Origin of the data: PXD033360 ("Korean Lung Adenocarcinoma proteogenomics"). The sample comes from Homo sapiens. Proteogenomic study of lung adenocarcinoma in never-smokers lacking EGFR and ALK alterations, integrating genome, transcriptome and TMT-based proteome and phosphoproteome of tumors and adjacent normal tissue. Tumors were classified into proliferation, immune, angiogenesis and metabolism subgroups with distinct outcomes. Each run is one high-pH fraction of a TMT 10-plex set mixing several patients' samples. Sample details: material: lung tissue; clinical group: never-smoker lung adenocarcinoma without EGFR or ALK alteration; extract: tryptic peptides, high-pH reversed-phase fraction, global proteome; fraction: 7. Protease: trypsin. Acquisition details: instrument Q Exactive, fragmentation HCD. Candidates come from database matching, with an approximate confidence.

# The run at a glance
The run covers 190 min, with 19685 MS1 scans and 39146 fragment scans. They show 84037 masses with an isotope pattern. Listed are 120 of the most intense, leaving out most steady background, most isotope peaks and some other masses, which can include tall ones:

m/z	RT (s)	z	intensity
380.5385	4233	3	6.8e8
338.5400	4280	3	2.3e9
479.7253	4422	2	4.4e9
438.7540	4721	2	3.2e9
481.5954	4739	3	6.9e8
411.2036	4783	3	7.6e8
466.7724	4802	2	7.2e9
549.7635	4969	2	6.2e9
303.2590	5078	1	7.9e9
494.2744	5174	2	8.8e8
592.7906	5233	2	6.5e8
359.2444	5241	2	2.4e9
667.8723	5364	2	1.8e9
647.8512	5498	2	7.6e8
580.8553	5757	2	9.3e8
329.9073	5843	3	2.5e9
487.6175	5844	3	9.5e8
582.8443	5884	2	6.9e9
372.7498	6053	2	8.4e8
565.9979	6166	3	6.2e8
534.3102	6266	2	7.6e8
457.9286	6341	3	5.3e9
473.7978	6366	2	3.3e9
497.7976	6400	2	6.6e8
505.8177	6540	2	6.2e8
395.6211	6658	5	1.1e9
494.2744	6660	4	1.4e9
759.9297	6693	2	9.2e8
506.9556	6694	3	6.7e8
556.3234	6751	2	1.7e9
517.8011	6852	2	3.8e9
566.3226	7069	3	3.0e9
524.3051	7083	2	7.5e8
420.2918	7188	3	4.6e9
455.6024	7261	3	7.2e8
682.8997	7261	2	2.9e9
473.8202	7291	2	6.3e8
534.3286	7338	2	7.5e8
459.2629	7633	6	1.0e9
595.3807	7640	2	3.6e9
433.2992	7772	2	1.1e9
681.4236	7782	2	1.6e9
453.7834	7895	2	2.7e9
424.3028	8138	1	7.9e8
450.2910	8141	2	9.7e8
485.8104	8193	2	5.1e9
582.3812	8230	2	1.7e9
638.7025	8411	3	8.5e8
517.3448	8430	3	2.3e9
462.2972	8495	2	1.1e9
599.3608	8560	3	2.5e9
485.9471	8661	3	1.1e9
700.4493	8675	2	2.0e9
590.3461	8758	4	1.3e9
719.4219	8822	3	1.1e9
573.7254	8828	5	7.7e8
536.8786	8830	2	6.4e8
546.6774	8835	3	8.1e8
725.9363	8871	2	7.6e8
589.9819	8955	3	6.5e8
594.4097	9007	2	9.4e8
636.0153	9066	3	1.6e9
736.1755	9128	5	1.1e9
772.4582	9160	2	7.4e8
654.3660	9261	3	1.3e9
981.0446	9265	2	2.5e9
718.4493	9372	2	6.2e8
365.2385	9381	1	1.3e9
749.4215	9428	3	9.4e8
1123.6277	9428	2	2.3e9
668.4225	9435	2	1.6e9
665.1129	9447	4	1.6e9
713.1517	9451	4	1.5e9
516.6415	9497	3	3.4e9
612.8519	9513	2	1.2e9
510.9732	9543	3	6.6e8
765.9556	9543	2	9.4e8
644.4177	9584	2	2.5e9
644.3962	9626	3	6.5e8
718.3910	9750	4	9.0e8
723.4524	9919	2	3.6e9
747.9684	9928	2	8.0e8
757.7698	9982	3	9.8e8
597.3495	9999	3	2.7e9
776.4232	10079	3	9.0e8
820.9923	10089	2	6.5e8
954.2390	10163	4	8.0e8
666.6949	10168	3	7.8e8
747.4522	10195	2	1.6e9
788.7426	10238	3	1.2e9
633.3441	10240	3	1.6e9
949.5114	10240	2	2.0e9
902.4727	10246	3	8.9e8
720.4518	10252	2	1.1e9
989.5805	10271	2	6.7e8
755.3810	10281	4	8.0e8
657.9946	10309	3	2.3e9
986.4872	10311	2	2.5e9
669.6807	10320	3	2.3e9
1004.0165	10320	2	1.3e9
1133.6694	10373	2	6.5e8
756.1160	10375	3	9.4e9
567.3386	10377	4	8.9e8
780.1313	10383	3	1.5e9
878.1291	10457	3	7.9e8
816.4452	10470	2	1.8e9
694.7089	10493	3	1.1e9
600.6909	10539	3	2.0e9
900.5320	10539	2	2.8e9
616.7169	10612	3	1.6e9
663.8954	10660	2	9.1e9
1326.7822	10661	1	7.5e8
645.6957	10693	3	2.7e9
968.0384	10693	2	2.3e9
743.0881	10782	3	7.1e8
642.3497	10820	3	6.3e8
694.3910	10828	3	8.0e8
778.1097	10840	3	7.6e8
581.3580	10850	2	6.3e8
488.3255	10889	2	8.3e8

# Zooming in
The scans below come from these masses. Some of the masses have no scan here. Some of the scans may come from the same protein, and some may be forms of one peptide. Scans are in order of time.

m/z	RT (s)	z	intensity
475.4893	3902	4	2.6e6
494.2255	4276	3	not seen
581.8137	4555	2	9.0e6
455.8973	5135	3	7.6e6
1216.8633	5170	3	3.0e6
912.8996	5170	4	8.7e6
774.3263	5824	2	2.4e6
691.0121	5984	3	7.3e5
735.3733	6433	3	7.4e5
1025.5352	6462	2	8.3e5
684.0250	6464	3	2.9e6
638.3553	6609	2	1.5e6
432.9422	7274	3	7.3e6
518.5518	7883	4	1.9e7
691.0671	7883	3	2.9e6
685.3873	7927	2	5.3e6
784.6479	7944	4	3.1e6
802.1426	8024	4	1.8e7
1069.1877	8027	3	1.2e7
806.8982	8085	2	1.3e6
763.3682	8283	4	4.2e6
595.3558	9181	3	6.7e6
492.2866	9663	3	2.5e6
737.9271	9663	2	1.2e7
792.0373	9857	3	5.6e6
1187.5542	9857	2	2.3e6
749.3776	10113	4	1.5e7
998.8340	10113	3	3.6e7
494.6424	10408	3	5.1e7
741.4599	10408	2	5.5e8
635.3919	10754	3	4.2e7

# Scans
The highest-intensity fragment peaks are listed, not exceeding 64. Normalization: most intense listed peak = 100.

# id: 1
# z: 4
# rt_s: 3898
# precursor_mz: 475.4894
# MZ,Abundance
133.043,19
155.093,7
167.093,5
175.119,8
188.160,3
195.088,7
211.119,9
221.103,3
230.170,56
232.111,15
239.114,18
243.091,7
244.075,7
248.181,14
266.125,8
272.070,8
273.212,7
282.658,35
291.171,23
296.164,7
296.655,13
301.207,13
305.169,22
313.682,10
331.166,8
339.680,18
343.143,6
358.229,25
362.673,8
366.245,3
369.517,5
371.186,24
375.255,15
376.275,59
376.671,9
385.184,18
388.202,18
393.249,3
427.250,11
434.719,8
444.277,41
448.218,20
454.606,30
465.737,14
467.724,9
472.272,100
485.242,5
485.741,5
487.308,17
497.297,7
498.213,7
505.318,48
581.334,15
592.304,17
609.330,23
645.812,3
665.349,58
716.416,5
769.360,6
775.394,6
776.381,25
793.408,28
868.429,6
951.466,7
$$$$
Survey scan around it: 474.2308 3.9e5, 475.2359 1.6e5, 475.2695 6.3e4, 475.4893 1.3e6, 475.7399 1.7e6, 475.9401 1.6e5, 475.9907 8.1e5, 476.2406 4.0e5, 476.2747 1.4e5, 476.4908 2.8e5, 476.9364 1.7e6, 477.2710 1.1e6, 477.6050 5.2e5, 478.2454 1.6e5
Explained peaks: y1 at 376.275 | y2 at 505.318 | y3 at 665.349 | y4 at 793.408 | y5 2+ at 465.737 | y8 2+ at 645.812 | b1 at 301.207 | b2 at 358.229 | b3 at 472.272 | b4 at 609.330 | b4 2+ at 305.169 | b5 at 769.360 | b5 2+ at 385.184 | b6 at 868.429 | b6 2+ at 434.719 | b7 2+ at 485.242 | b8 3+ at 369.517 | y2-H2O at 487.308 | y4-H2O at 775.394 | y4-NH3 at 776.381 | y4-H2O 2+ at 388.202 | b4-NH3 at 592.304 | b4-H2O 2+ at 296.164 | b4-NH3 2+ at 296.655 | b5-NH3 2+ at 376.671 | b7-H2O at 951.466 | a1 at 273.212 | a3 at 444.277 | a4 at 581.334 | internal TH-CO at 211.119 | internal TH-H2O at 221.103 | internal TH at 239.114 | internal HQ at 266.125 | internal HC(cam)VT at 498.213 | immonium C(cam) at 133.043 | cleaved tag at 230.170 | b7 2+ isotope at 485.741
Top hit: (tmt)-AGNHC(cam)VTHQC(cam)EK(tmt), probability 0.99

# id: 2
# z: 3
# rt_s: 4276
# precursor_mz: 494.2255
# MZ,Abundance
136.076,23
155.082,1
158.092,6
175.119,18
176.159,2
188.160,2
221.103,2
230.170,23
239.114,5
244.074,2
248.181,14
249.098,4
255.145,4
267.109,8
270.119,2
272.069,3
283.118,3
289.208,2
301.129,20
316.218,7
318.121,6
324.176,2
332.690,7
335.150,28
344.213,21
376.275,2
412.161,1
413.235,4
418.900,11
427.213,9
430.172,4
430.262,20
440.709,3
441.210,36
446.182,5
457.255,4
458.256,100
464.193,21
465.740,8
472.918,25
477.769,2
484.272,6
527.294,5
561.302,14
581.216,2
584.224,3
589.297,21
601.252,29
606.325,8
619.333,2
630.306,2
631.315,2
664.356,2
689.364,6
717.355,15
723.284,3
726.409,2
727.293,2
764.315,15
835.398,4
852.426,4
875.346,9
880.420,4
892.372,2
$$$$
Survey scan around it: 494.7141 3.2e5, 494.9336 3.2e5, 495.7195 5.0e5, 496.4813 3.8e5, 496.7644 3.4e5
Explained peaks: y1 at 175.119 | y2 at 335.150 | y3 at 464.193 | y4 at 601.252 | y4 2+ at 301.129 | y5 at 764.315 | y6 at 892.372 | b1 at 344.213 | b2 at 458.256 | b3 at 589.297 | b4 at 717.355 | b5 at 880.420 | y1-NH3 at 158.092 | y2-NH3 at 318.121 | y3-H2O at 446.182 | y4-NH3 at 584.224 | y6-NH3 at 875.346 | a1 at 316.218 | a2 at 430.262 | a3 at 561.302 | a4 at 689.364 | a5 at 852.426 | internal HE-CO at 239.114 | internal HE-H2O at 249.098 | internal HE at 267.109 | internal YHE-H2O at 412.161 | internal YHE at 430.172 | immonium Y at 136.076 | cleaved tag at 230.170
Top hit: (tmt)-NNMQYHEC(cam)R, probability 0.99

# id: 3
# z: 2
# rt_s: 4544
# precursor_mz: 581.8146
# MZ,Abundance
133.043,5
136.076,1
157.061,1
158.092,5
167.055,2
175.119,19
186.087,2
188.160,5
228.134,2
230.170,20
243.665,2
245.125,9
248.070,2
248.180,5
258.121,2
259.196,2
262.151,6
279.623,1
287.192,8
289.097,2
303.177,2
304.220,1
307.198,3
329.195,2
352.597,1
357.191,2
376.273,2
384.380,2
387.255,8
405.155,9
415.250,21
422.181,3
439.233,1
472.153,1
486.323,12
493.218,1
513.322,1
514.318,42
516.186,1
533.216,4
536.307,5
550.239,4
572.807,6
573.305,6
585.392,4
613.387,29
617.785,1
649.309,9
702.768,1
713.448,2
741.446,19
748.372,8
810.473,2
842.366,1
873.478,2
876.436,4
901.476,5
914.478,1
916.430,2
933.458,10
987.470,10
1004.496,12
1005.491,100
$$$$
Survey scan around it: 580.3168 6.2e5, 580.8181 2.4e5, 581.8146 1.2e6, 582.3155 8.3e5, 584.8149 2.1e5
Explained peaks: y1 at 175.119 | y2 at 262.151 | y3 at 422.181 | y4 at 550.239 | y5 at 649.309 | y6 at 748.372 | y7 at 876.436 | b1 at 287.192 | b2 at 415.250 | b3 at 514.318 | b4 at 613.387 | b5 at 741.446 | b6 at 901.476 | y1-NH3 at 158.092 | y2-NH3 at 245.125 | y3-NH3 at 405.155 | y4-NH3 at 533.216 | a1 at 259.196 | a2 at 387.255 | a3 at 486.323 | a4 at 585.392 | a5 at 713.448 | a6 at 873.478 | precursor-H2O 2+ at 572.807 | precursor-NH3 2+ at 573.305 | internal QV at 228.134 | internal C(cam)S at 248.070 | internal QC(cam) at 289.097 | immonium C(cam) at 133.043 | cleaved tag at 230.170
Top hit: (tmt)-GQVVQC(cam)SR, probability 0.99

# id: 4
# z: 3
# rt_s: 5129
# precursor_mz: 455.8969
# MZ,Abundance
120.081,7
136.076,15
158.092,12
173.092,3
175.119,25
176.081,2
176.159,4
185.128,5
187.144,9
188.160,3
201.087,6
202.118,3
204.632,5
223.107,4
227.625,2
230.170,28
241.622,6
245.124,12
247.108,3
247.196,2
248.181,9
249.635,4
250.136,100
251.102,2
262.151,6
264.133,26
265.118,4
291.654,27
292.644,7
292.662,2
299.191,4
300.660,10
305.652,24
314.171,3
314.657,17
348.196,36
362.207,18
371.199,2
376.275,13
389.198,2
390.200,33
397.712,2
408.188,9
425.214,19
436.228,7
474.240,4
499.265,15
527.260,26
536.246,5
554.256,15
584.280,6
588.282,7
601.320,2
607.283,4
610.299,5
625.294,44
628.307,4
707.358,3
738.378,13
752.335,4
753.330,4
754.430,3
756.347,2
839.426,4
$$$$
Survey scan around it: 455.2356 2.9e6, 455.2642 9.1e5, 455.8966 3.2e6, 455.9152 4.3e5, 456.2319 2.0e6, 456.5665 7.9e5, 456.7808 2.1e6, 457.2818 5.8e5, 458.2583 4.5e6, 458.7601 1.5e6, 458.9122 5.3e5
Explained peaks: y1 at 175.119 | y2 at 262.151 | y3 at 425.214 | y4 at 554.256 | y5 at 625.294 | y6 at 738.378 | y7 at 839.426 | b1 at 390.200 | b2 at 527.260 | b2 2+ at 264.133 | b3 at 628.307 | b3 2+ at 314.657 | b4 2+ at 371.199 | y1-NH3 at 158.092 | y2-NH3 at 245.124 | y3-NH3 at 408.188 | y4-H2O at 536.246 | y5-H2O at 607.283 | b3-H2O at 610.299 | b3-H2O 2+ at 305.652 | b5-H2O 2+ at 397.712 | a1 at 362.207 | a2 at 499.265 | internal AE-CO at 173.092 | internal LA at 185.128 | internal AE at 201.087 | internal YS-CO at 223.107 | internal YS at 251.102 | internal LAE at 314.171 | immonium Y at 136.076 | cleaved tag at 230.170
Top hit: (tmt)-C(cam)HTLAEYSR, probability 0.99

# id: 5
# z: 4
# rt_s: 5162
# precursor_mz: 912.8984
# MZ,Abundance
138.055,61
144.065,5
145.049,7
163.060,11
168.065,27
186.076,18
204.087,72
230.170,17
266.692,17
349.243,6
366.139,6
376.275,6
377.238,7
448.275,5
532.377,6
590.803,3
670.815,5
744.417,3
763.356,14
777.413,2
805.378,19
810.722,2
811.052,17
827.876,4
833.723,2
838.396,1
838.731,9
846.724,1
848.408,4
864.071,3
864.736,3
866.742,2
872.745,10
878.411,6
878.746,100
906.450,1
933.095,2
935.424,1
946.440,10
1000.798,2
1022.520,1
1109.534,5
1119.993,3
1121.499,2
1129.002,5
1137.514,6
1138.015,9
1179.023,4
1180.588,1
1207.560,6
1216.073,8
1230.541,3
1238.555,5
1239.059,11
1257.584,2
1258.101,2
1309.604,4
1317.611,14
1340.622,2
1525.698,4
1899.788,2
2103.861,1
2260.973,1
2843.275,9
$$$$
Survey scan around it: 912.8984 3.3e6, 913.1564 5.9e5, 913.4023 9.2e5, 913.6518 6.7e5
Explained peaks: y1 at 376.275 | y2 at 532.377 | y2 2+ at 266.692 | y6 at 1022.520 | y8 at 1180.588 | y8 2+ at 590.803 | y9 at 1340.622 | y9 2+ at 670.815 | y11 at 1525.698 | y11 2+ at 763.356 | y12 2+ at 827.876 | y14 2+ at 935.424 | b1 at 377.238 | b2 at 448.275 | b5 at 777.413 | b6 at 906.450 | b15 at 1899.788 | y4-NH3 at 744.417 | b7-NH3 at 946.440 | a1 at 349.243 | HexNAc fragment oxonium at 138.055 | HexNAc fragment oxonium at 144.065 | HexNAc-2H2O oxonium at 168.065 | HexNAc-H2O oxonium at 186.076 | HexNAc oxonium at 204.087 | HexHexNAc oxonium at 366.139 | Y0 3+ at 811.052 | Y1 3+ at 878.746 | Y0 2+ at 1216.073 | Y1 2+ at 1317.611 | cleaved tag at 230.170
Top hit: (tmt)-FAN(HexNAc2Hex5)NTEGQC(cam)GTC(cam)TNDRK(tmt) as its M+1 isotope, probability 0.90

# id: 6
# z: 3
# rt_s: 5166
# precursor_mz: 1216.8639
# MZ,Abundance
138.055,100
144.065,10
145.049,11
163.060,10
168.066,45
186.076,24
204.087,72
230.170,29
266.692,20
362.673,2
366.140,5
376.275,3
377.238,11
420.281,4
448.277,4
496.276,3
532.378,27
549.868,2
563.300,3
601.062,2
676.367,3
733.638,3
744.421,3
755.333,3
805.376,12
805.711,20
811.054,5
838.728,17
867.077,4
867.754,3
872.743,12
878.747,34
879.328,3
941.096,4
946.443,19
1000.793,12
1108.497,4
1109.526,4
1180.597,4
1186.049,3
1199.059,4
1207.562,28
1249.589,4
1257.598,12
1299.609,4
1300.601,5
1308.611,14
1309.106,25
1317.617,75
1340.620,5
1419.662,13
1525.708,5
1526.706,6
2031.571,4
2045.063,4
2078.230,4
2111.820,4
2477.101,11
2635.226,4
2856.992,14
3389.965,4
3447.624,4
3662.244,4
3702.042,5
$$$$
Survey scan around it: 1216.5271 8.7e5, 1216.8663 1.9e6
Explained peaks: y1 at 376.275 | y2 at 532.378 | y2 2+ at 266.692 | y8 at 1180.597 | y9 at 1340.620 | y11 at 1525.708 | b1 at 377.238 | b2 at 448.277 | b4 at 676.367 | y4-NH3 at 744.421 | b7-NH3 at 946.443 | a2 at 420.281 | HexNAc fragment oxonium at 138.055 | HexNAc fragment oxonium at 144.065 | HexNAc-2H2O oxonium at 168.066 | HexNAc-H2O oxonium at 186.076 | HexNAc oxonium at 204.087 | HexHexNAc oxonium at 366.140 | Y0 3+ at 811.054 | Y1 3+ at 878.747 | Y5 3+ at 1108.497 | Y1 2+ at 1317.617 | cleaved tag at 230.170 | y11 isotope at 1526.706
Top hit: (tmt)-FAN(HexNAc2Hex5)NTEGQC(cam)GTC(cam)TNDRK(tmt) as its M+1 isotope, probability 0.90

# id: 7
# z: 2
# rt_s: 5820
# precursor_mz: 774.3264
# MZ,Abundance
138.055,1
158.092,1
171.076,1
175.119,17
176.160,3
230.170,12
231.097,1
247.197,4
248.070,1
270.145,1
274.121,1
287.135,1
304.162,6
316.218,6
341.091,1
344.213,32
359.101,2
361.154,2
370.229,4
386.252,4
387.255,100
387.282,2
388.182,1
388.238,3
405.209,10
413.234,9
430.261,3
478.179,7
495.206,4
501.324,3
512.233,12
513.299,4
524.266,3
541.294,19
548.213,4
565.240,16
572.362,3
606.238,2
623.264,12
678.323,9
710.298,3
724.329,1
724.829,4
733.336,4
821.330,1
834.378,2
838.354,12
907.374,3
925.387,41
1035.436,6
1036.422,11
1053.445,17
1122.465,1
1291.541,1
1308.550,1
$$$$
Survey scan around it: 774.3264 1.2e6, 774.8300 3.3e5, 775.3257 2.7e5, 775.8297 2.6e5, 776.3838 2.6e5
Explained peaks: y1 at 175.119 | y2 at 304.162 | y3 at 405.209 | y4 at 565.240 | y5 at 678.323 | y6 at 838.354 | y7 at 925.387 | y8 at 1053.445 | b1 at 344.213 | b2 at 495.206 | b3 at 623.264 | b4 at 710.298 | y1-NH3 at 158.092 | y2-NH3 at 287.135 | y3-NH3 at 388.182 | y4-NH3 at 548.213 | y6-NH3 at 821.330 | y7-H2O at 907.374 | y8-H2O at 1035.436 | y8-NH3 at 1036.422 | b2-NH3 at 478.179 | b3-NH3 at 606.238 | a1 at 316.218 | internal TE at 231.097 | internal SC(cam) at 248.070 | internal C(cam)L at 274.121 | internal SC(cam)L at 361.154 | cleaved tag at 230.170
Top hit: (tmt)-NC(triox)QSC(cam)LC(cam)TER, probability 0.90

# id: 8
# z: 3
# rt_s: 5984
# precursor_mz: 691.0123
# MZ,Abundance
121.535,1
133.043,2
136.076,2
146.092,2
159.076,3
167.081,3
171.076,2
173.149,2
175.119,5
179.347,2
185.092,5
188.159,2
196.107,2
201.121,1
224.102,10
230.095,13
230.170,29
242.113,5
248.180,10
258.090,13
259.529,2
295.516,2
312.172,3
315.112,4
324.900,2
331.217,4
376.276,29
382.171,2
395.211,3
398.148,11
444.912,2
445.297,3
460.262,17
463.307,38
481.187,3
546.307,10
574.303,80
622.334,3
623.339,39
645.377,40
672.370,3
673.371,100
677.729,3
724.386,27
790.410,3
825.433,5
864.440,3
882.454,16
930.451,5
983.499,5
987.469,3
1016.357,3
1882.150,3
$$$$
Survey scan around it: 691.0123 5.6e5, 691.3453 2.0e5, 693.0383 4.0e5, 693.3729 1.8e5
Explained peaks: y1 at 376.276 | y2 at 463.307 | y3 at 623.339 | y3 2+ at 312.172 | y4 at 724.386 | y5 at 825.433 | y6 at 882.454 | y7 at 983.499 | b1 at 331.217 | b2 at 460.262 | b3 at 574.303 | b4 at 673.371 | b6 at 930.451 | b7 at 987.469 | y2-H2O at 445.297 | y6-H2O at 864.440 | a3 at 546.307 | a4 at 645.377 | internal GT at 159.076 | internal PC(cam)-CO at 230.095 | internal PC(cam) at 258.090 | internal PC(cam)G at 315.112 | immonium C(cam) at 133.043 | cleaved tag at 230.170
Top hit: (tmt)-TENVPC(cam)GTTGTTC(cam)SK(tmt), probability 0.99

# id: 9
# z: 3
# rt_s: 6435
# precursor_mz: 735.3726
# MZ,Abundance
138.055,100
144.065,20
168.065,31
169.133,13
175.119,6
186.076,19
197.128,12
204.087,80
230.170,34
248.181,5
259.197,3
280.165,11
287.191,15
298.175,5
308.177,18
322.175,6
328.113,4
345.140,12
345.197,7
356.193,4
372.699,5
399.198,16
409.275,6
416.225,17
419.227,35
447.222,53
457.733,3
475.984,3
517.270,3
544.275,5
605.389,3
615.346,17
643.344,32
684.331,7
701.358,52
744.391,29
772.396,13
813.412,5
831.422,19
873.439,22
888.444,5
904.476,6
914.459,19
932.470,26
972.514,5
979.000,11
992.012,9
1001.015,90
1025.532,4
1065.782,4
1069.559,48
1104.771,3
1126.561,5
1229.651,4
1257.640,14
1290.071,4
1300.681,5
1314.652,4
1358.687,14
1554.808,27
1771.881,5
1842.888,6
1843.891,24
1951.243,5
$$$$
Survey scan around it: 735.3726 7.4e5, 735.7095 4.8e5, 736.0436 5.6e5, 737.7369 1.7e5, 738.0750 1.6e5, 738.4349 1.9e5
Explained peaks: y1 at 175.119 | y4 at 416.225 | y5 at 517.270 | y7 at 701.358 | y8 at 772.396 | y9 at 873.439 | y10 at 972.514 | y11 at 1069.559 | y13 at 1257.640 | y14 at 1358.687 | y16 at 1554.808 | b1 at 287.191 | b2 at 447.222 | b3 at 544.275 | b4 at 643.344 | b5 at 744.391 | b6 at 831.422 | b7 at 932.470 | b10 at 1229.651 | b11 at 1300.681 | y4-NH3 at 399.198 | y7-NH3 at 684.331 | b6-H2O at 813.412 | b7-H2O at 914.459 | a1 at 259.197 | a2 at 419.227 | a4 at 615.346 | a7 at 904.476 | HexNAc fragment oxonium at 138.055 | HexNAc fragment oxonium at 144.065 | HexNAc-2H2O oxonium at 168.065 | HexNAc-H2O oxonium at 186.076 | HexNAc oxonium at 204.087 | Y0 2+ at 1001.015 | internal PV-CO at 169.133 | internal PV at 197.128 | internal PVT-H2O at 280.165 | internal PVT at 298.175 | cleaved tag at 230.170
Top hit: (tmt)-GC(cam)PVTSTPVTAPSTPSGR plus O-linked sugar of composition HexNAc1 (+203.079 Da), site not determined, probability 0.90

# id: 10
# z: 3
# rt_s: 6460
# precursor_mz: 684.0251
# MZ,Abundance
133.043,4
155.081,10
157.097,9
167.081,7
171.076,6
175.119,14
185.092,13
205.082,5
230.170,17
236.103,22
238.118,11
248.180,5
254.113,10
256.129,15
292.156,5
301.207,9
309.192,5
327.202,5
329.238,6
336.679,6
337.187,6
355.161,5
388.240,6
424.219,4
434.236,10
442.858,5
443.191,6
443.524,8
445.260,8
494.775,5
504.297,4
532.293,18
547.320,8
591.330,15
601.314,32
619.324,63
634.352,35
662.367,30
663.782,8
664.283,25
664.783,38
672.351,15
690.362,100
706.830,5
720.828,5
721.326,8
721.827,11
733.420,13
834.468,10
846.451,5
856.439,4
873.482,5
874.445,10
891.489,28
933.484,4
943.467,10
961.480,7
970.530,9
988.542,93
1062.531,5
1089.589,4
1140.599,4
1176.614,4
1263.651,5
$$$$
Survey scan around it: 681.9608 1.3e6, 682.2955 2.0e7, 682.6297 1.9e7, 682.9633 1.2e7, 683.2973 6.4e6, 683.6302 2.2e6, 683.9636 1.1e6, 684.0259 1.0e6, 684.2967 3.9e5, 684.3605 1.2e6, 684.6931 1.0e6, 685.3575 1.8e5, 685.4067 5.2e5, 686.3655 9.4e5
Explained peaks: y1 at 175.119 | y4 at 434.236 | y5 at 547.320 | y6 at 634.352 | y7 at 733.420 | y8 at 834.468 | y9 at 891.489 | y10 at 988.542 | y10 2+ at 494.775 | y11 at 1089.589 | y12 at 1176.614 | y13 at 1263.651 | b1 at 301.207 | b2 at 388.240 | b3 at 445.260 | b4 at 532.293 | b5 at 619.324 | b6 at 690.362 | b8 at 874.445 | b9 at 961.480 | b10 at 1062.531 | y9-H2O at 873.482 | y10-H2O at 970.530 | b5-H2O at 601.314 | b6-H2O at 672.351 | b8-H2O at 856.439 | b9-H2O at 943.467 | a4 at 504.297 | a5 at 591.330 | a6 at 662.367 | a8 at 846.451 | a9 at 933.484 | internal PG at 155.081 | internal PS-CO at 157.097 | internal PS-H2O at 167.081 | internal PS at 185.092 | internal SAP-H2O at 238.118 | internal SAP at 256.129 | cleaved tag at 230.170
Top hit: (tmt)-ASGSSAPSSTPGTVSLSTAR, probability 0.99

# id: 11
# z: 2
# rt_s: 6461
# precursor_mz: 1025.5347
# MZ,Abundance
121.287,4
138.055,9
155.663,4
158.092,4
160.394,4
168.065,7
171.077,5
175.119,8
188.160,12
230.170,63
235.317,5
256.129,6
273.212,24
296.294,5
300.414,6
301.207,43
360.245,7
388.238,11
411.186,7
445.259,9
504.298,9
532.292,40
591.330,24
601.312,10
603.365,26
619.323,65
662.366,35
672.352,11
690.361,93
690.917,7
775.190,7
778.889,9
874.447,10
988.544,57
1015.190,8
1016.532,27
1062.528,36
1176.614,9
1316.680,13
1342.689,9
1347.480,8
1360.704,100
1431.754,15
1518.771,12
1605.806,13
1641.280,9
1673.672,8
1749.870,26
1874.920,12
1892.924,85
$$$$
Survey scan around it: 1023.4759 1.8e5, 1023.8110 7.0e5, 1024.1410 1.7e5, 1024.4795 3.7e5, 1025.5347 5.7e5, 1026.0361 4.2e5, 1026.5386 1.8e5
The same neutral mass as scan 10, in a different charge state and at about the same time. The peaks in common include scan 10's b4, b5, b6, b8, b10, y1, y10 and y12.
Explained peaks: y1 at 175.119 | y10 at 988.544 | y12 at 1176.614 | y14 at 1360.704 | y15 at 1431.754 | y16 at 1518.771 | y17 at 1605.806 | y19 at 1749.870 | b1 at 301.207 | b2 at 388.238 | b3 at 445.259 | b4 at 532.292 | b5 at 619.323 | b6 at 690.361 | b8 at 874.447 | b10 at 1062.528 | y1-NH3 at 158.092 | y14-H2O at 1342.689 | b5-H2O at 601.312 | b6-H2O at 672.352 | a1 at 273.212 | a2 at 360.245 | a4 at 504.298 | a5 at 591.330 | a6 at 662.366 | precursor-H2O 2+ at 1016.532 | internal SAP at 256.129 | cleaved tag at 230.170
Top hit: (tmt)-ASGSSAPSSTPGTVSLSTAR, probability 0.90

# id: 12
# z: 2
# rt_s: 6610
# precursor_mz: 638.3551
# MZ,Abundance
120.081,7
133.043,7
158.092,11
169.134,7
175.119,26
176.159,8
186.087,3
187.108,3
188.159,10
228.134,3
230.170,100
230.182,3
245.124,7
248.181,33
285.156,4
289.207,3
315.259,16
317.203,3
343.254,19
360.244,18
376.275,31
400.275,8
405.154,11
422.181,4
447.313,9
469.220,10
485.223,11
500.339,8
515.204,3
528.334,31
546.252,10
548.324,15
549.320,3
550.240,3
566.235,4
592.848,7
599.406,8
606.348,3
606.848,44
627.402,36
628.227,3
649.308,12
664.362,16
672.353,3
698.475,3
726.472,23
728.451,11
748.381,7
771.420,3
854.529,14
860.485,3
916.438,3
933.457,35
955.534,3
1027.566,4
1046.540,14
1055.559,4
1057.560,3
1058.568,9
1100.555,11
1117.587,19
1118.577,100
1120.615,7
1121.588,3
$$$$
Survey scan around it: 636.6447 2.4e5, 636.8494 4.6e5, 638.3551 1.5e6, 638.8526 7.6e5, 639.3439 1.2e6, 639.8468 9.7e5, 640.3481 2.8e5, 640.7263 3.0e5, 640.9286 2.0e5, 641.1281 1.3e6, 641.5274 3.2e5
Compared with scan 3, this peptide measures about 113.08 Da heavier. Recurring here: scan 3's y1, y3, y4, y5 and y6. Shifted by that mass: that scan's b1 to 400.275 (b2 here), b2 to 528.334 (b3 here), b3 to 627.402 (b4 here), b4 to 726.472 (b5 here), b5 to 854.529 (b6 here).
Explained peaks: y1 at 175.119 | y3 at 422.181 | y4 at 550.240 | y5 at 649.308 | y6 at 748.381 | y8 at 933.457 | b1 at 343.254 | b2 at 400.275 | b3 at 528.334 | b4 at 627.402 | b5 at 726.472 | b6 at 854.529 | y1-NH3 at 158.092 | y2-NH3 at 245.124 | y3-NH3 at 405.154 | y8-NH3 at 916.438 | a1 at 315.259 | a3 at 500.339 | a4 at 599.406 | a5 at 698.475 | internal GQV at 285.156 | immonium C(cam) at 133.043 | cleaved tag at 230.170
Top hit: (tmt)-LGQVVQC(cam)SR, probability 0.99

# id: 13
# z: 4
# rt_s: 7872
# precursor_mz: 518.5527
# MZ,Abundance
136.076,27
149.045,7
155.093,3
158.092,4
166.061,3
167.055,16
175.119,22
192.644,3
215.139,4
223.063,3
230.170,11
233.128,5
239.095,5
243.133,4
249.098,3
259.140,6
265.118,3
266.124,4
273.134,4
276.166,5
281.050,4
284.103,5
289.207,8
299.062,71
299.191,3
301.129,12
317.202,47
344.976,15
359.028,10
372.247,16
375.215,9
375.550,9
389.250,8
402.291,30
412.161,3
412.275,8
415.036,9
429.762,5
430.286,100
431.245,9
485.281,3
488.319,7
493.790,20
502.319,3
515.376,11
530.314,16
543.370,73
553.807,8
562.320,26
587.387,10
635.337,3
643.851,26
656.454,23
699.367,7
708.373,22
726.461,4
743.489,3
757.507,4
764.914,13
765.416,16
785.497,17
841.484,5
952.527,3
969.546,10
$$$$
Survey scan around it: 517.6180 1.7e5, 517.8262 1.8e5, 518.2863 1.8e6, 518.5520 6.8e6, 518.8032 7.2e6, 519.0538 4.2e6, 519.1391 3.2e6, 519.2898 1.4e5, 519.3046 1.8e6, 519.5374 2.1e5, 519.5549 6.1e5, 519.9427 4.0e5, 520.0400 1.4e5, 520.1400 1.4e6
Explained peaks: y1 at 175.119 | y2 at 276.166 | y3 at 389.250 | y4 at 488.319 | y5 at 587.387 | y6 at 743.489 | y6 2+ at 372.247 | y7 2+ at 429.762 | y8 2+ at 493.790 | y9 2+ at 562.320 | y9 3+ at 375.215 | y10 2+ at 643.851 | y11 2+ at 708.373 | y12 2+ at 764.914 | b1 at 317.202 | b2 at 430.286 | b3 at 543.370 | b4 at 656.454 | b5 at 785.497 | y1-NH3 at 158.092 | y2-NH3 at 259.140 | y6-NH3 at 726.461 | y7-NH3 at 841.484 | y8-NH3 at 969.546 | y8-NH3 2+ at 485.281 | y9-NH3 2+ at 553.807 | y10-NH3 2+ at 635.337 | y11-H2O 2+ at 699.367 | b2-H2O at 412.275 | a1 at 289.207 | a2 at 402.291 | a3 at 515.376 | a5 at 757.507 | internal LT at 215.139 | internal LE at 243.133 | internal HQ at 266.124 | internal YH-CO at 273.134 | internal YH at 301.129 | immonium Y at 136.076 | cleaved tag at 230.170 | y9 3+ isotope at 375.550 | y12 2+ isotope at 765.416
Top hit: (tmt)-SIILEYHQDRVVLTR, probability 0.99

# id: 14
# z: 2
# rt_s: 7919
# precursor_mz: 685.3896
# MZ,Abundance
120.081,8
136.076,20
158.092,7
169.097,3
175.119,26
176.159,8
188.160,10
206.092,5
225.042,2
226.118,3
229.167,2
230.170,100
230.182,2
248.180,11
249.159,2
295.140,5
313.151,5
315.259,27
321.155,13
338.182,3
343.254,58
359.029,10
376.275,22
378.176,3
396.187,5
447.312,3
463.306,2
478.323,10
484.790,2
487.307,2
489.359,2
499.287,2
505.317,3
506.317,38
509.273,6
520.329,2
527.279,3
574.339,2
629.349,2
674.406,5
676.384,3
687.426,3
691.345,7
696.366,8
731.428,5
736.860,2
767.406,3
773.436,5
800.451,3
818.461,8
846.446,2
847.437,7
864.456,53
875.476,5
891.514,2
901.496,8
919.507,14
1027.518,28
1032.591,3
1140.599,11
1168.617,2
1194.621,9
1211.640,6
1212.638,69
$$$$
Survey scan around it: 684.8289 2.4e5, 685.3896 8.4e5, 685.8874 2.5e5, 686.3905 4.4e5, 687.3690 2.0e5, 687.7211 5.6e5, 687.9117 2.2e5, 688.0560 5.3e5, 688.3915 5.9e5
Explained peaks: y1 at 175.119 | y2 at 338.182 | y6 at 696.366 | y7 at 767.406 | y8 at 864.456 | y9 at 1027.518 | b1 at 343.254 | b2 at 506.317 | b4 at 674.406 | b5 at 731.428 | b6 at 818.461 | b7 at 919.507 | b8 at 1032.591 | y1-NH3 at 158.092 | y2-NH3 at 321.155 | y8-H2O at 846.446 | y8-NH3 at 847.437 | b6-H2O at 800.451 | b7-H2O at 901.496 | a1 at 315.259 | a2 at 478.323 | a7 at 891.514 | precursor-H2O 2+ at 676.384 | internal PA at 169.097 | internal PAG at 226.118 | internal PAGS at 313.151 | internal PAGSTI at 527.279 | immonium Y at 136.076 | cleaved tag at 230.170
Top hit: (tmt)-LYPAGSTIYR, probability 0.99

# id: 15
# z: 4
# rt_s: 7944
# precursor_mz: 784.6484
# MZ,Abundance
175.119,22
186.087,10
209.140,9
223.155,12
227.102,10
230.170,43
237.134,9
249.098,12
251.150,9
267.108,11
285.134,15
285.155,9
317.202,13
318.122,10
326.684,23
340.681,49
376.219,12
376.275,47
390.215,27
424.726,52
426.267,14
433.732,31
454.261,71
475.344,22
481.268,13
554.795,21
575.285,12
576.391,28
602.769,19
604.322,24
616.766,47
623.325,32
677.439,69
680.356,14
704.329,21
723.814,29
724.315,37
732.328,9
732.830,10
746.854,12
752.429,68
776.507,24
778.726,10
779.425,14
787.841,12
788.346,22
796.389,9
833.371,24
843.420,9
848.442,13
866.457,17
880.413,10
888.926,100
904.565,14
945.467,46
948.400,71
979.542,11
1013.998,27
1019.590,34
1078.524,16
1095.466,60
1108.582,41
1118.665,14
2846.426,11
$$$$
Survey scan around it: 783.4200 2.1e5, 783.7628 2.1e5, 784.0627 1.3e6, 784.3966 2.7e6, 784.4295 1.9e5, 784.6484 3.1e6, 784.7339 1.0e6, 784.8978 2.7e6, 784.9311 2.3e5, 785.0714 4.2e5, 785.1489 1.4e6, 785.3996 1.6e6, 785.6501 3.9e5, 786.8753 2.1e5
Explained peaks: y1 at 175.119 | y5 at 604.322 | y12 2+ at 746.854 | y13 2+ at 796.389 | y15 2+ at 888.926 | y16 2+ at 945.467 | y17 2+ at 1013.998 | y18 2+ at 1078.524 | b1 at 317.202 | b2 at 454.261 | b4 at 680.356 | b4 2+ at 340.681 | b5 at 779.425 | b5 2+ at 390.215 | b6 at 866.457 | b6 2+ at 433.732 | b7 at 979.542 | b8 at 1108.582 | b8 2+ at 554.795 | b9 2+ at 623.325 | y2-NH3 at 318.122 | y15-NH3 2+ at 880.413 | b6-H2O at 848.442 | b6-H2O 2+ at 424.726 | b7-H2O 2+ at 481.268 | a2 at 426.267 | internal GQ at 186.087 | internal HL-CO at 223.155 | internal PE at 227.102 | internal EH-H2O at 249.098 | internal HL at 251.150 | internal EH at 267.108 | internal GQV at 285.155 | cleaved tag at 230.170
Top hit: (tmt)-SHPEVSIEHLGQVVQC(cam)SREEGLVC(cam)R as its M+1 isotope, probability 0.99

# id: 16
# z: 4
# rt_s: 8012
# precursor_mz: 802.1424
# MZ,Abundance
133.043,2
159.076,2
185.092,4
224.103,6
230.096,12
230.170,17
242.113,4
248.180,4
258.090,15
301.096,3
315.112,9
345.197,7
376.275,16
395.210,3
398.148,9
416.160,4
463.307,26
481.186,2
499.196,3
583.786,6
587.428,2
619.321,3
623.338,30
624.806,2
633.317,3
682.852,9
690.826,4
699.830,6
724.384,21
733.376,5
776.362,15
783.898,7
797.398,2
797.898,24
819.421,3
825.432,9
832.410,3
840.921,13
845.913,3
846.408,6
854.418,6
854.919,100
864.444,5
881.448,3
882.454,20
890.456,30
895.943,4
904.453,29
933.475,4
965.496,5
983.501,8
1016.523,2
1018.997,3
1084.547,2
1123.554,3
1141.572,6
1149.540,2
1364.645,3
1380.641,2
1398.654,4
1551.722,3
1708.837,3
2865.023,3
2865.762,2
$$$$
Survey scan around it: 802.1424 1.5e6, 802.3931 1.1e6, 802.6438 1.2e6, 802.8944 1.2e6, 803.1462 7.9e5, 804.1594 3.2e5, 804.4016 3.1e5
Against scan 8, the neutral mass is about 1134.53 Da heavier. Shared peaks include scan 8's y1, y2, y3, y4, y5, y6 and y7. Moved by the same mass: that scan's b3 to 1708.837 (b13 here).
Explained peaks: y1 at 376.275 | y2 at 463.307 | y3 at 623.338 | y4 at 724.384 | y5 at 825.432 | y6 at 882.454 | y7 at 983.501 | y8 at 1084.547 | y9 at 1141.572 | y11 at 1398.654 | y11 2+ at 699.830 | b1 at 345.197 | b5 at 776.362 | b8 2+ at 583.786 | b9 2+ at 633.317 | b10 2+ at 682.852 | b11 2+ at 733.376 | b12 2+ at 797.898 | b13 at 1708.837 | b13 2+ at 854.919 | b14 2+ at 904.453 | y6-H2O at 864.444 | y7-H2O at 965.496 | y9-H2O at 1123.554 | y11-H2O at 1380.641 | y11-H2O 2+ at 690.826 | b8-NH3 at 1149.540 | b9-NH3 2+ at 624.806 | b13-H2O 2+ at 845.913 | b13-NH3 2+ at 846.408 | b14-NH3 2+ at 895.943 | internal GT at 159.076 | internal PC(cam)-CO at 230.096 | internal PC(cam) at 258.090 | internal PC(cam)G at 315.112 | internal PC(cam)GT at 416.160 | immonium C(cam) at 133.043 | cleaved tag at 230.170
Top hit: (tmt)-DSTQDSFRVVTENVPC(cam)GTTGTTC(cam)SK(tmt), probability 0.99

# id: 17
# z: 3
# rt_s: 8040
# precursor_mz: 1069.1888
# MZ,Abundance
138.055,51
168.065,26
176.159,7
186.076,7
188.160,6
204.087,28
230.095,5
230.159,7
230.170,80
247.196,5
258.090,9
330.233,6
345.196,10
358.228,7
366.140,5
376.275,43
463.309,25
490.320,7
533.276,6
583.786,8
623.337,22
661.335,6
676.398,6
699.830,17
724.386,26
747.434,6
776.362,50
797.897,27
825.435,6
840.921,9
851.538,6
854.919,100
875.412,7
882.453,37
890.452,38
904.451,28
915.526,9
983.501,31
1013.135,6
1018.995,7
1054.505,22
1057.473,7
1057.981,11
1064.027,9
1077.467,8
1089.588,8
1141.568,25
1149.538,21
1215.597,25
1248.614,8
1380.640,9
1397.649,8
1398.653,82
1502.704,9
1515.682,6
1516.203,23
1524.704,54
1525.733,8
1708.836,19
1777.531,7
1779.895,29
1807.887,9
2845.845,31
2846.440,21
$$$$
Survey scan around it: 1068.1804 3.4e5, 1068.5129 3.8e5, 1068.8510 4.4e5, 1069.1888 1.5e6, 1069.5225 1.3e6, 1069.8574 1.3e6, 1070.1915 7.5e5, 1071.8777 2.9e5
The same neutral mass as scan 16, at another charge and at about the same time. The peaks in common include scan 16's y3, y4, y5, y6, y7, y9, y11 and y11 2+.
Explained peaks: y1 at 376.275 | y2 at 463.309 | y3 at 623.337 | y4 at 724.386 | y5 at 825.435 | y6 at 882.453 | y7 at 983.501 | y9 at 1141.568 | y11 at 1398.653 | y11 2+ at 699.830 | y20 2+ at 1215.597 | b1 at 345.196 | b3 at 533.276 | b4 at 661.335 | b5 at 776.362 | b8 2+ at 583.786 | b12 2+ at 797.897 | b13 at 1708.836 | b13 2+ at 854.919 | b14 at 1807.887 | b14 2+ at 904.451 | y11-H2O at 1380.640 | b8-NH3 at 1149.538 | b9-NH3 at 1248.614 | a14 at 1779.895 | internal PC(cam)-CO at 230.095 | internal PC(cam) at 258.090 | cleaved tag at 230.170
Top hit: (tmt)-DSTQDSFRVVTENVPC(cam)GTTGTTC(cam)SK(tmt), probability 0.99

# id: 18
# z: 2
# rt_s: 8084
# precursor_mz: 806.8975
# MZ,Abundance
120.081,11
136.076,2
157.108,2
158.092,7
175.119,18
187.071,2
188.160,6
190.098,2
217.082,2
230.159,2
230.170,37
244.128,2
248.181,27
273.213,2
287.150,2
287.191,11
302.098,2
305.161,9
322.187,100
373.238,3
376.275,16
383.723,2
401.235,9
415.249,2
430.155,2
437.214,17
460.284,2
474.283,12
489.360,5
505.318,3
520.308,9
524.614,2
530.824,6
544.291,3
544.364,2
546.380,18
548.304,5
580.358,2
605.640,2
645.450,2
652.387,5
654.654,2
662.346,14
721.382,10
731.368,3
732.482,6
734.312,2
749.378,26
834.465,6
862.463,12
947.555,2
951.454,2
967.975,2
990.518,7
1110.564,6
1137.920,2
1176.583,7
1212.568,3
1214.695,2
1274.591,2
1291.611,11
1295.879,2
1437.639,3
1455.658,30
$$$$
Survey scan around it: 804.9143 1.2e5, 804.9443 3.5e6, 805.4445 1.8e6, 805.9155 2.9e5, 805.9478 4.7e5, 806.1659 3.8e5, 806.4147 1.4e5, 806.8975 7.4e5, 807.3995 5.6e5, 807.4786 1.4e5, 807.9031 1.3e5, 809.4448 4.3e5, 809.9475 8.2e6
Explained peaks: y1 at 175.119 | y2 at 322.187 | y3 at 437.214 | y8 at 951.454 | y10 at 1212.568 | b1 at 287.191 | b2 at 401.235 | b3 at 548.304 | b4 at 662.346 | b5 at 749.378 | b6 at 862.463 | b7 at 990.518 | b9 at 1176.583 | b10 at 1291.611 | y1-H2O at 157.108 | y1-NH3 at 158.092 | y2-NH3 at 305.161 | y6-NH3 at 734.312 | b5-H2O at 731.368 | b10-NH3 at 1274.591 | a2 at 373.238 | a3 at 520.308 | a5 at 721.382 | a6 at 834.465 | internal AD at 187.071 | internal ADD at 302.098 | internal QADD at 430.155 | immonium F at 120.081 | cleaved tag at 230.170
Top hit: (tmt)-GNFNSIQADDFR, probability 0.99

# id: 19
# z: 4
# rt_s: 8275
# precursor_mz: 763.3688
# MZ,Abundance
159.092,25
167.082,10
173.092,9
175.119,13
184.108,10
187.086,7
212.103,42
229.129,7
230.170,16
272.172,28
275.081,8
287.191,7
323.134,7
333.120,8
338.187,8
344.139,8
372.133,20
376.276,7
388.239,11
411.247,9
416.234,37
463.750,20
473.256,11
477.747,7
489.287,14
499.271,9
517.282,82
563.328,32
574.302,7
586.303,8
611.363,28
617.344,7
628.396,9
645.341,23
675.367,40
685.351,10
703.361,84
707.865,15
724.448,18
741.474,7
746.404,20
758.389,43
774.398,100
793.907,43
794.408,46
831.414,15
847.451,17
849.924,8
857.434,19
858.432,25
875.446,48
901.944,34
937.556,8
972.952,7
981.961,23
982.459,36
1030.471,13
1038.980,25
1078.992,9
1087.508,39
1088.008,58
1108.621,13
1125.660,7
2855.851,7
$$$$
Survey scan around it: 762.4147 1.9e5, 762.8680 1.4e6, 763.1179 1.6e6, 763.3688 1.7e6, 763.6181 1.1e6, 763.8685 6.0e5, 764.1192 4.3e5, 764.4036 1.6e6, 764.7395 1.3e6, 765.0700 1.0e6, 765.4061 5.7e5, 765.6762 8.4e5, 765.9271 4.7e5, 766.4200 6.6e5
Explained peaks: y1 at 175.119 | y2 at 272.172 | y5 at 628.396 | y6 at 741.474 | y10 2+ at 563.328 | y12 2+ at 707.865 | y13 2+ at 758.389 | y14 2+ at 793.907 | y15 2+ at 858.432 | y16 2+ at 901.944 | y17 2+ at 981.961 | y18 2+ at 1038.980 | y19 2+ at 1087.508 | b1 at 287.191 | b2 at 416.234 | b3 at 517.282 | b4 at 703.361 | b5 at 774.398 | b6 at 875.446 | y3-NH3 at 411.247 | y5-NH3 at 611.363 | y6-NH3 at 724.448 | y8-NH3 at 937.556 | y10-NH3 at 1108.621 | y17-H2O 2+ at 972.952 | y18-NH3 2+ at 1030.471 | y19-NH3 2+ at 1078.992 | b3-H2O at 499.271 | b4-H2O at 685.351 | b6-H2O at 857.434 | a2 at 388.239 | a3 at 489.287 | a4 at 675.367 | a5 at 746.404 | a6 at 847.451 | internal AT at 173.092 | internal PN-CO at 184.108 | internal PN at 212.103 | internal NC(cam) at 275.081 | internal ATC(cam) at 333.120 | internal PNC(cam) at 372.133 | immonium W at 159.092 | cleaved tag at 230.170 | y14 2+ isotope at 794.408 | y17 2+ isotope at 982.459 | y19 2+ isotope at 1088.008
Top hit: (tmt)-GETWATPNC(cam)SEATC(cam)EGNNVISLRPR as its M+2 isotope, probability 0.99

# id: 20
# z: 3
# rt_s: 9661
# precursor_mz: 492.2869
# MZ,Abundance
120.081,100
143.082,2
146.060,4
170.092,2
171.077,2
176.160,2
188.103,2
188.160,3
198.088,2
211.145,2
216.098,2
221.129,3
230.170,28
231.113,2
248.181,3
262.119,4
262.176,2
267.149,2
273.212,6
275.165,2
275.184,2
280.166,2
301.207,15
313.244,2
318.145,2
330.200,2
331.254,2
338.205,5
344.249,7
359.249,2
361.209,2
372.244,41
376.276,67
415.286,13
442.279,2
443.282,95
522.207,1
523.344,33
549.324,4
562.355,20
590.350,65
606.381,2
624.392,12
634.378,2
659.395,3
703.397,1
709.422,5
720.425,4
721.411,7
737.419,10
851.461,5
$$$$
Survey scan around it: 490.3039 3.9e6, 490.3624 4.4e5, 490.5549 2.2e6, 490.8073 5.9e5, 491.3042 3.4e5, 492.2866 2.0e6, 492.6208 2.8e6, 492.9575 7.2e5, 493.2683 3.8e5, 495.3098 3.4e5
Explained peaks: y1 at 376.276 | y2 at 523.344 | y2 2+ at 262.176 | y3 at 624.392 | b1 at 301.207 | b2 at 372.244 | b3 at 443.282 | b4 at 590.350 | b5 at 737.419 | b6 at 851.461 | y1-NH3 at 359.249 | y3-H2O at 606.381 | y4-H2O at 720.425 | y4-NH3 at 721.411 | y4-NH3 2+ at 361.209 | a1 at 273.212 | a2 at 344.249 | a3 at 415.286 | a4 at 562.355 | a5 at 709.422 | internal AA at 143.082 | internal NT-CO at 188.103 | internal NT-H2O at 198.088 | internal NT at 216.098 | internal FN at 262.119 | immonium F at 120.081 | cleaved tag at 230.170
Top hit: (tmt)-AAAFFNTFK(tmt), probability 0.99

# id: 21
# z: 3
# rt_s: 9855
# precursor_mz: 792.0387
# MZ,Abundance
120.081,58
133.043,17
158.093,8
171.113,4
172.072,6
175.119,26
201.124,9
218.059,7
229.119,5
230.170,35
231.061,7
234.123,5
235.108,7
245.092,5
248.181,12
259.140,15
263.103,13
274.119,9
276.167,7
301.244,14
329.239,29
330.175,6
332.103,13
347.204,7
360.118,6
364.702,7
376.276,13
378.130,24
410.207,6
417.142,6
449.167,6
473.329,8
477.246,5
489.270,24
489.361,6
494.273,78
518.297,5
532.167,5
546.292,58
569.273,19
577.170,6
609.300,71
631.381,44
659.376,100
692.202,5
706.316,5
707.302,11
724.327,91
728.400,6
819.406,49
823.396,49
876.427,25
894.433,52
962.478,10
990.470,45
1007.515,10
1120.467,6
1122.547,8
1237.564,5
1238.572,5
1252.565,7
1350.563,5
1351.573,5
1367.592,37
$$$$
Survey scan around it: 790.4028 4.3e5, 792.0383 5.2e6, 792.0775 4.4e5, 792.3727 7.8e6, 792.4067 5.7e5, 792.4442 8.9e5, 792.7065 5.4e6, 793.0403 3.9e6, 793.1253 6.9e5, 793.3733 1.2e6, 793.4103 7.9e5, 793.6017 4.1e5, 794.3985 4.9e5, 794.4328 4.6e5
Explained peaks: y1 at 175.119 | y2 at 276.167 | y3 at 347.204 | y4 at 494.273 | y5 at 609.300 | y6 at 724.327 | y7 at 823.396 | y8 at 894.433 | y9 at 1007.515 | y10 at 1122.547 | y11 at 1237.564 | b1 at 329.239 | b2 at 489.270 | b3 at 546.292 | b4 at 659.376 | b5 at 819.406 | b6 at 876.427 | b7 at 990.470 | b9 at 1252.565 | b10 at 1367.592 | y1-NH3 at 158.093 | y2-NH3 at 259.140 | y3-NH3 at 330.175 | y4-NH3 at 477.246 | y6-H2O at 706.316 | y6-NH3 at 707.302 | b10-NH3 at 1350.563 | a1 at 301.244 | a3 at 518.297 | a4 at 631.381 | a7 at 962.478 | internal GL at 171.113 | internal GN at 172.072 | internal DI-CO at 201.124 | internal C(cam)G at 218.059 | internal DI at 229.119 | internal DD at 231.061 | internal FD-CO at 235.108 | internal FD at 263.103 | internal C(cam)GN at 332.103 | internal FDD at 378.130 | internal N(deam)DFA at 449.167 | immonium F at 120.081 | immonium C(cam) at 133.043 | cleaved tag at 230.170 | y11 isotope at 1238.572 | b10-NH3 isotope at 1351.573
Top hit: (tmt)-VC(cam)GLC(cam)GNFDDIAVN(deam)DFATR, probability 0.99

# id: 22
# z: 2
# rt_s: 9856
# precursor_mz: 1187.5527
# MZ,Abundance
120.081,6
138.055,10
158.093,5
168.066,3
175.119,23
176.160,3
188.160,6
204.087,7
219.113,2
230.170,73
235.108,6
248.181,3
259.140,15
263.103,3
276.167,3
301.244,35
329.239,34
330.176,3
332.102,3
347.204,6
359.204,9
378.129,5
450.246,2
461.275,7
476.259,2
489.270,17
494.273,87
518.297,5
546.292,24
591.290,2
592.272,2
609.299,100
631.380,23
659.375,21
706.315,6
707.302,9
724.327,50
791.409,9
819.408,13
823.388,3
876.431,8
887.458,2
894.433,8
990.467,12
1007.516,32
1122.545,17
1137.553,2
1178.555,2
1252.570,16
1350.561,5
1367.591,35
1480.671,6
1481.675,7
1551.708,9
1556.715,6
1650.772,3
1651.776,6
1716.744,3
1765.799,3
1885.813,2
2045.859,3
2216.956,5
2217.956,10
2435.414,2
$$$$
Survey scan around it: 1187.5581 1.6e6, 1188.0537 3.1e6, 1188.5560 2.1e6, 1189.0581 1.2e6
The same neutral mass as scan 21, at another charge and at about the same time. Shared peaks include scan 21's y3, y4, y5, y6, y7, y8, y9 and y10.
Explained peaks: y1 at 175.119 | y2 at 276.167 | y3 at 347.204 | y4 at 494.273 | y5 at 609.299 | y6 at 724.327 | y7 at 823.388 | y8 at 894.433 | y9 at 1007.516 | y10 at 1122.545 | y18 at 2045.859 | b1 at 329.239 | b2 at 489.270 | b3 at 546.292 | b4 at 659.375 | b5 at 819.408 | b6 at 876.431 | b7 at 990.467 | b9 at 1252.570 | b10 at 1367.591 | b11 at 1480.671 | b12 at 1551.708 | b13 at 1650.772 | b14 at 1765.799 | y1-NH3 at 158.093 | y2-NH3 at 259.140 | y3-NH3 at 330.176 | y4-H2O at 476.259 | y5-H2O at 591.290 | y5-NH3 at 592.272 | y6-H2O at 706.315 | y6-NH3 at 707.302 | b10-NH3 at 1350.561 | a1 at 301.244 | a2 at 461.275 | a3 at 518.297 | a4 at 631.380 | a5 at 791.409 | precursor-H2O 2+ at 1178.555 | internal FA at 219.113 | internal FD-CO at 235.108 | internal FD at 263.103 | internal C(cam)GN at 332.102 | internal FDD at 378.129 | immonium F at 120.081 | cleaved tag at 230.170 | b11 isotope at 1481.675
Top hit: (tmt)-VC(cam)GLC(cam)GNFDDIAVN(deam)DFATR, probability 0.99

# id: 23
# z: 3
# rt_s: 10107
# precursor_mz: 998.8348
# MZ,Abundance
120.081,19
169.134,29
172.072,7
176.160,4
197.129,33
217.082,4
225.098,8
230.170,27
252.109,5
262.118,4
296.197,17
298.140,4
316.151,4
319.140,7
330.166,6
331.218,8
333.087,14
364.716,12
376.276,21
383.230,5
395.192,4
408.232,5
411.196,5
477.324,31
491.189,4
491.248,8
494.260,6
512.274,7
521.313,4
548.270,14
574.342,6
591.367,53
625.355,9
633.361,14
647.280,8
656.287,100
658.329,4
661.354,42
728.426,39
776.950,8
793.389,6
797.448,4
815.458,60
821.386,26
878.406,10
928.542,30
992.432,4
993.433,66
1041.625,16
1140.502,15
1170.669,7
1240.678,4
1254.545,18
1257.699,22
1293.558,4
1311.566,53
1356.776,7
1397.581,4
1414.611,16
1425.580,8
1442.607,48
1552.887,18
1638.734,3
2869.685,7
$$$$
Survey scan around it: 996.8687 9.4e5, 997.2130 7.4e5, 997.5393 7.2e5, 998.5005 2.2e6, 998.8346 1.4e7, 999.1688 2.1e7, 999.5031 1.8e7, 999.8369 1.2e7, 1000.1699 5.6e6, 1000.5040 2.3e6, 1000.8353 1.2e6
Explained peaks: y1 at 376.276 | y2 at 477.324 | y3 at 591.367 | y4 at 728.426 | y4 2+ at 364.716 | y5 at 815.458 | y5 2+ at 408.232 | y6 at 928.542 | y7 at 1041.625 | y7 2+ at 521.313 | y8 at 1170.669 | y9 at 1257.699 | y10 at 1356.776 | y12 at 1552.887 | y12 2+ at 776.950 | b1 at 331.218 | b2 at 491.248 | b3 at 548.270 | b4 at 661.354 | b5 at 821.386 | b6 at 878.406 | b7 at 993.433 | b8 at 1140.502 | b9 at 1254.545 | b10 at 1311.566 | b11 at 1442.607 | b13 at 1638.734 | y3-NH3 at 574.342 | y5-H2O at 797.448 | y9-NH3 at 1240.678 | b10-H2O at 1293.558 | b11-NH3 at 1425.580 | a4 at 633.361 | a5 at 793.389 | a11 at 1414.611 | internal PV-CO at 169.134 | internal NG at 172.072 | internal PV at 197.129 | internal SE at 217.082 | internal SH at 225.098 | internal HN at 252.109 | internal FN at 262.118 | internal PVV at 296.197 | internal VSE-H2O at 298.140 | internal VSE at 316.151 | internal FNG at 319.140 | internal SEL at 330.166 | internal C(cam)GD at 333.087 | internal PVVS at 383.230 | internal PVVSE at 512.274 | internal PVVSEL at 625.355 | immonium F at 120.081 | cleaved tag at 230.170
Top hit: (tmt)-TC(cam)GLC(cam)GDFNGMPVVSELLSHNTK(tmt), probability 0.99

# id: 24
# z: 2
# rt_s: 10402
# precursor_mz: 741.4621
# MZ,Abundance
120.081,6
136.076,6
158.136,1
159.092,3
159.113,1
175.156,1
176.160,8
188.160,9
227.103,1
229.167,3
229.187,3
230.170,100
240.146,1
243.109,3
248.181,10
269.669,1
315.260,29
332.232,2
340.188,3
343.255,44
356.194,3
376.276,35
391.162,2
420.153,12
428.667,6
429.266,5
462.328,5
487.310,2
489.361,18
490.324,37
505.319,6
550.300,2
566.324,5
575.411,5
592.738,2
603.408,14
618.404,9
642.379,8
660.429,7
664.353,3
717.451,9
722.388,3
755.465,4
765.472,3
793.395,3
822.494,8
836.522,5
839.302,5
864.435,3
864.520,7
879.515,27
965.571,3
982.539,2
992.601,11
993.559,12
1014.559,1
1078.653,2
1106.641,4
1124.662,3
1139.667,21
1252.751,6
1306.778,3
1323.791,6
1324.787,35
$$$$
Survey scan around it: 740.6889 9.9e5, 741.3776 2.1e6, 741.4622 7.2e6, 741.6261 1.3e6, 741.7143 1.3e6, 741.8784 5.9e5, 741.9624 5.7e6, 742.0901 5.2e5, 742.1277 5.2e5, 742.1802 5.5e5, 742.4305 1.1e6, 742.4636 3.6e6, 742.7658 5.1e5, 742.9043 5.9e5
Explained peaks: y1 at 376.276 | y2 at 489.361 | y3 at 618.404 | y4 at 765.472 | y5 at 822.494 | y6 at 879.515 | y7 at 992.601 | y8 at 1139.667 | b1 at 343.255 | b2 at 490.324 | b3 at 603.408 | b4 at 660.429 | b5 at 717.451 | b6 at 864.520 | b7 at 993.559 | b8 at 1106.641 | a1 at 315.260 | a2 at 462.328 | a3 at 575.411 | a6 at 836.522 | a7 at 965.571 | a8 at 1078.653 | internal GGFE at 391.162 | immonium F at 120.081 | cleaved tag at 230.170
Top hit: (tmt)-IFLGGFELK(tmt), probability 0.99

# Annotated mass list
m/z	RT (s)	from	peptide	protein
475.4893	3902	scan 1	(tmt)-AGNHC(cam)VTHQC(cam)EK(tmt)	MUC5AC
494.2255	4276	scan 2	(tmt)-NNMQYHEC(cam)R	MUC5AC
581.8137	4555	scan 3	(tmt)-GQVVQC(cam)SR	MUC5AC
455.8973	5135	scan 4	(tmt)-C(cam)HTLAEYSR	MUC5AC
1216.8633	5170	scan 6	(tmt)-FAN(HexNAc2Hex5)NTEGQC(cam)GTC(cam)TNDRK(tmt) as its M+1 isotope	MUC5AC
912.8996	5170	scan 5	(tmt)-FAN(HexNAc2Hex5)NTEGQC(cam)GTC(cam)TNDRK(tmt) as its M+1 isotope	MUC5AC
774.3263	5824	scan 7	(tmt)-NC(triox)QSC(cam)LC(cam)TER	MUC5AC
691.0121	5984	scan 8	(tmt)-TENVPC(cam)GTTGTTC(cam)SK(tmt)	MUC5AC
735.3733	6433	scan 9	(tmt)-GC(cam)PVTSTPVTAPSTPSGR and O-linked sugar of composition HexNAc1 (+203.079 Da), position not fixed by the fragments	MUC5AC
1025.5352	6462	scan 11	(tmt)-ASGSSAPSSTPGTVSLSTAR	MUC5AC
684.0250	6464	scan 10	(tmt)-ASGSSAPSSTPGTVSLSTAR	MUC5AC
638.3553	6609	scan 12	(tmt)-LGQVVQC(cam)SR	MUC5AC
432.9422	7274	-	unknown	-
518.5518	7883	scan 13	(tmt)-SIILEYHQDRVVLTR	MUC5AC
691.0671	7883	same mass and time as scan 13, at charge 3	(tmt)-SIILEYHQDRVVLTR	MUC5AC
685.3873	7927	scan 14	(tmt)-LYPAGSTIYR	MUC5AC
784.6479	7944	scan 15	(tmt)-SHPEVSIEHLGQVVQC(cam)SREEGLVC(cam)R as its M+1 isotope	MUC5AC
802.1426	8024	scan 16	(tmt)-DSTQDSFRVVTENVPC(cam)GTTGTTC(cam)SK(tmt)	MUC5AC
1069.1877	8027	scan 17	(tmt)-DSTQDSFRVVTENVPC(cam)GTTGTTC(cam)SK(tmt)	MUC5AC
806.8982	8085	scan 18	(tmt)-GNFNSIQADDFR	MUC5AC
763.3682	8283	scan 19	(tmt)-GETWATPNC(cam)SEATC(cam)EGNNVISLRPR as its M+2 isotope	MUC5AC
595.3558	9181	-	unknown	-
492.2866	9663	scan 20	(tmt)-AAAFFNTFK(tmt)	MUC5AC
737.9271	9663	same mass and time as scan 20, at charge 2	(tmt)-AAAFFNTFK(tmt)	MUC5AC
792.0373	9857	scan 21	(tmt)-VC(cam)GLC(cam)GNFDDIAVN(deam)DFATR	MUC5AC
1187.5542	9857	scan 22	(tmt)-VC(cam)GLC(cam)GNFDDIAVN(deam)DFATR	MUC5AC
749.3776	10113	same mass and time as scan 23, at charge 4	(tmt)-TC(cam)GLC(cam)GDFNGMPVVSELLSHNTK(tmt)	MUC5AC
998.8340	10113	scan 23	(tmt)-TC(cam)GLC(cam)GDFNGMPVVSELLSHNTK(tmt)	MUC5AC
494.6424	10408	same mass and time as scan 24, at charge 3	(tmt)-IFLGGFELK(tmt)	MUC5AC
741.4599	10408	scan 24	(tmt)-IFLGGFELK(tmt)	MUC5AC
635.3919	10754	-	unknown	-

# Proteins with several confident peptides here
- Scans 1, 2, 3, 4, 5, 6, 7, 8, 9, 10, 11, 12, 13, 14, 15, 16, 17, 18, 19, 20, 21, 22, 23 and 24: 20 peptides of Mucin-5AC (MUC5AC, P98088). These scans cover residues 207-229, 308-316, 340-348, 572-583, 593-601, 938-962, 966-974, 1032-1050, 1255-1264, 1503-1522, 1796-1820, 2219-2236, 4790-4799, 4862-4886, 4978-4992, 5055-5071 and 5473-5484 of its 5654 residues.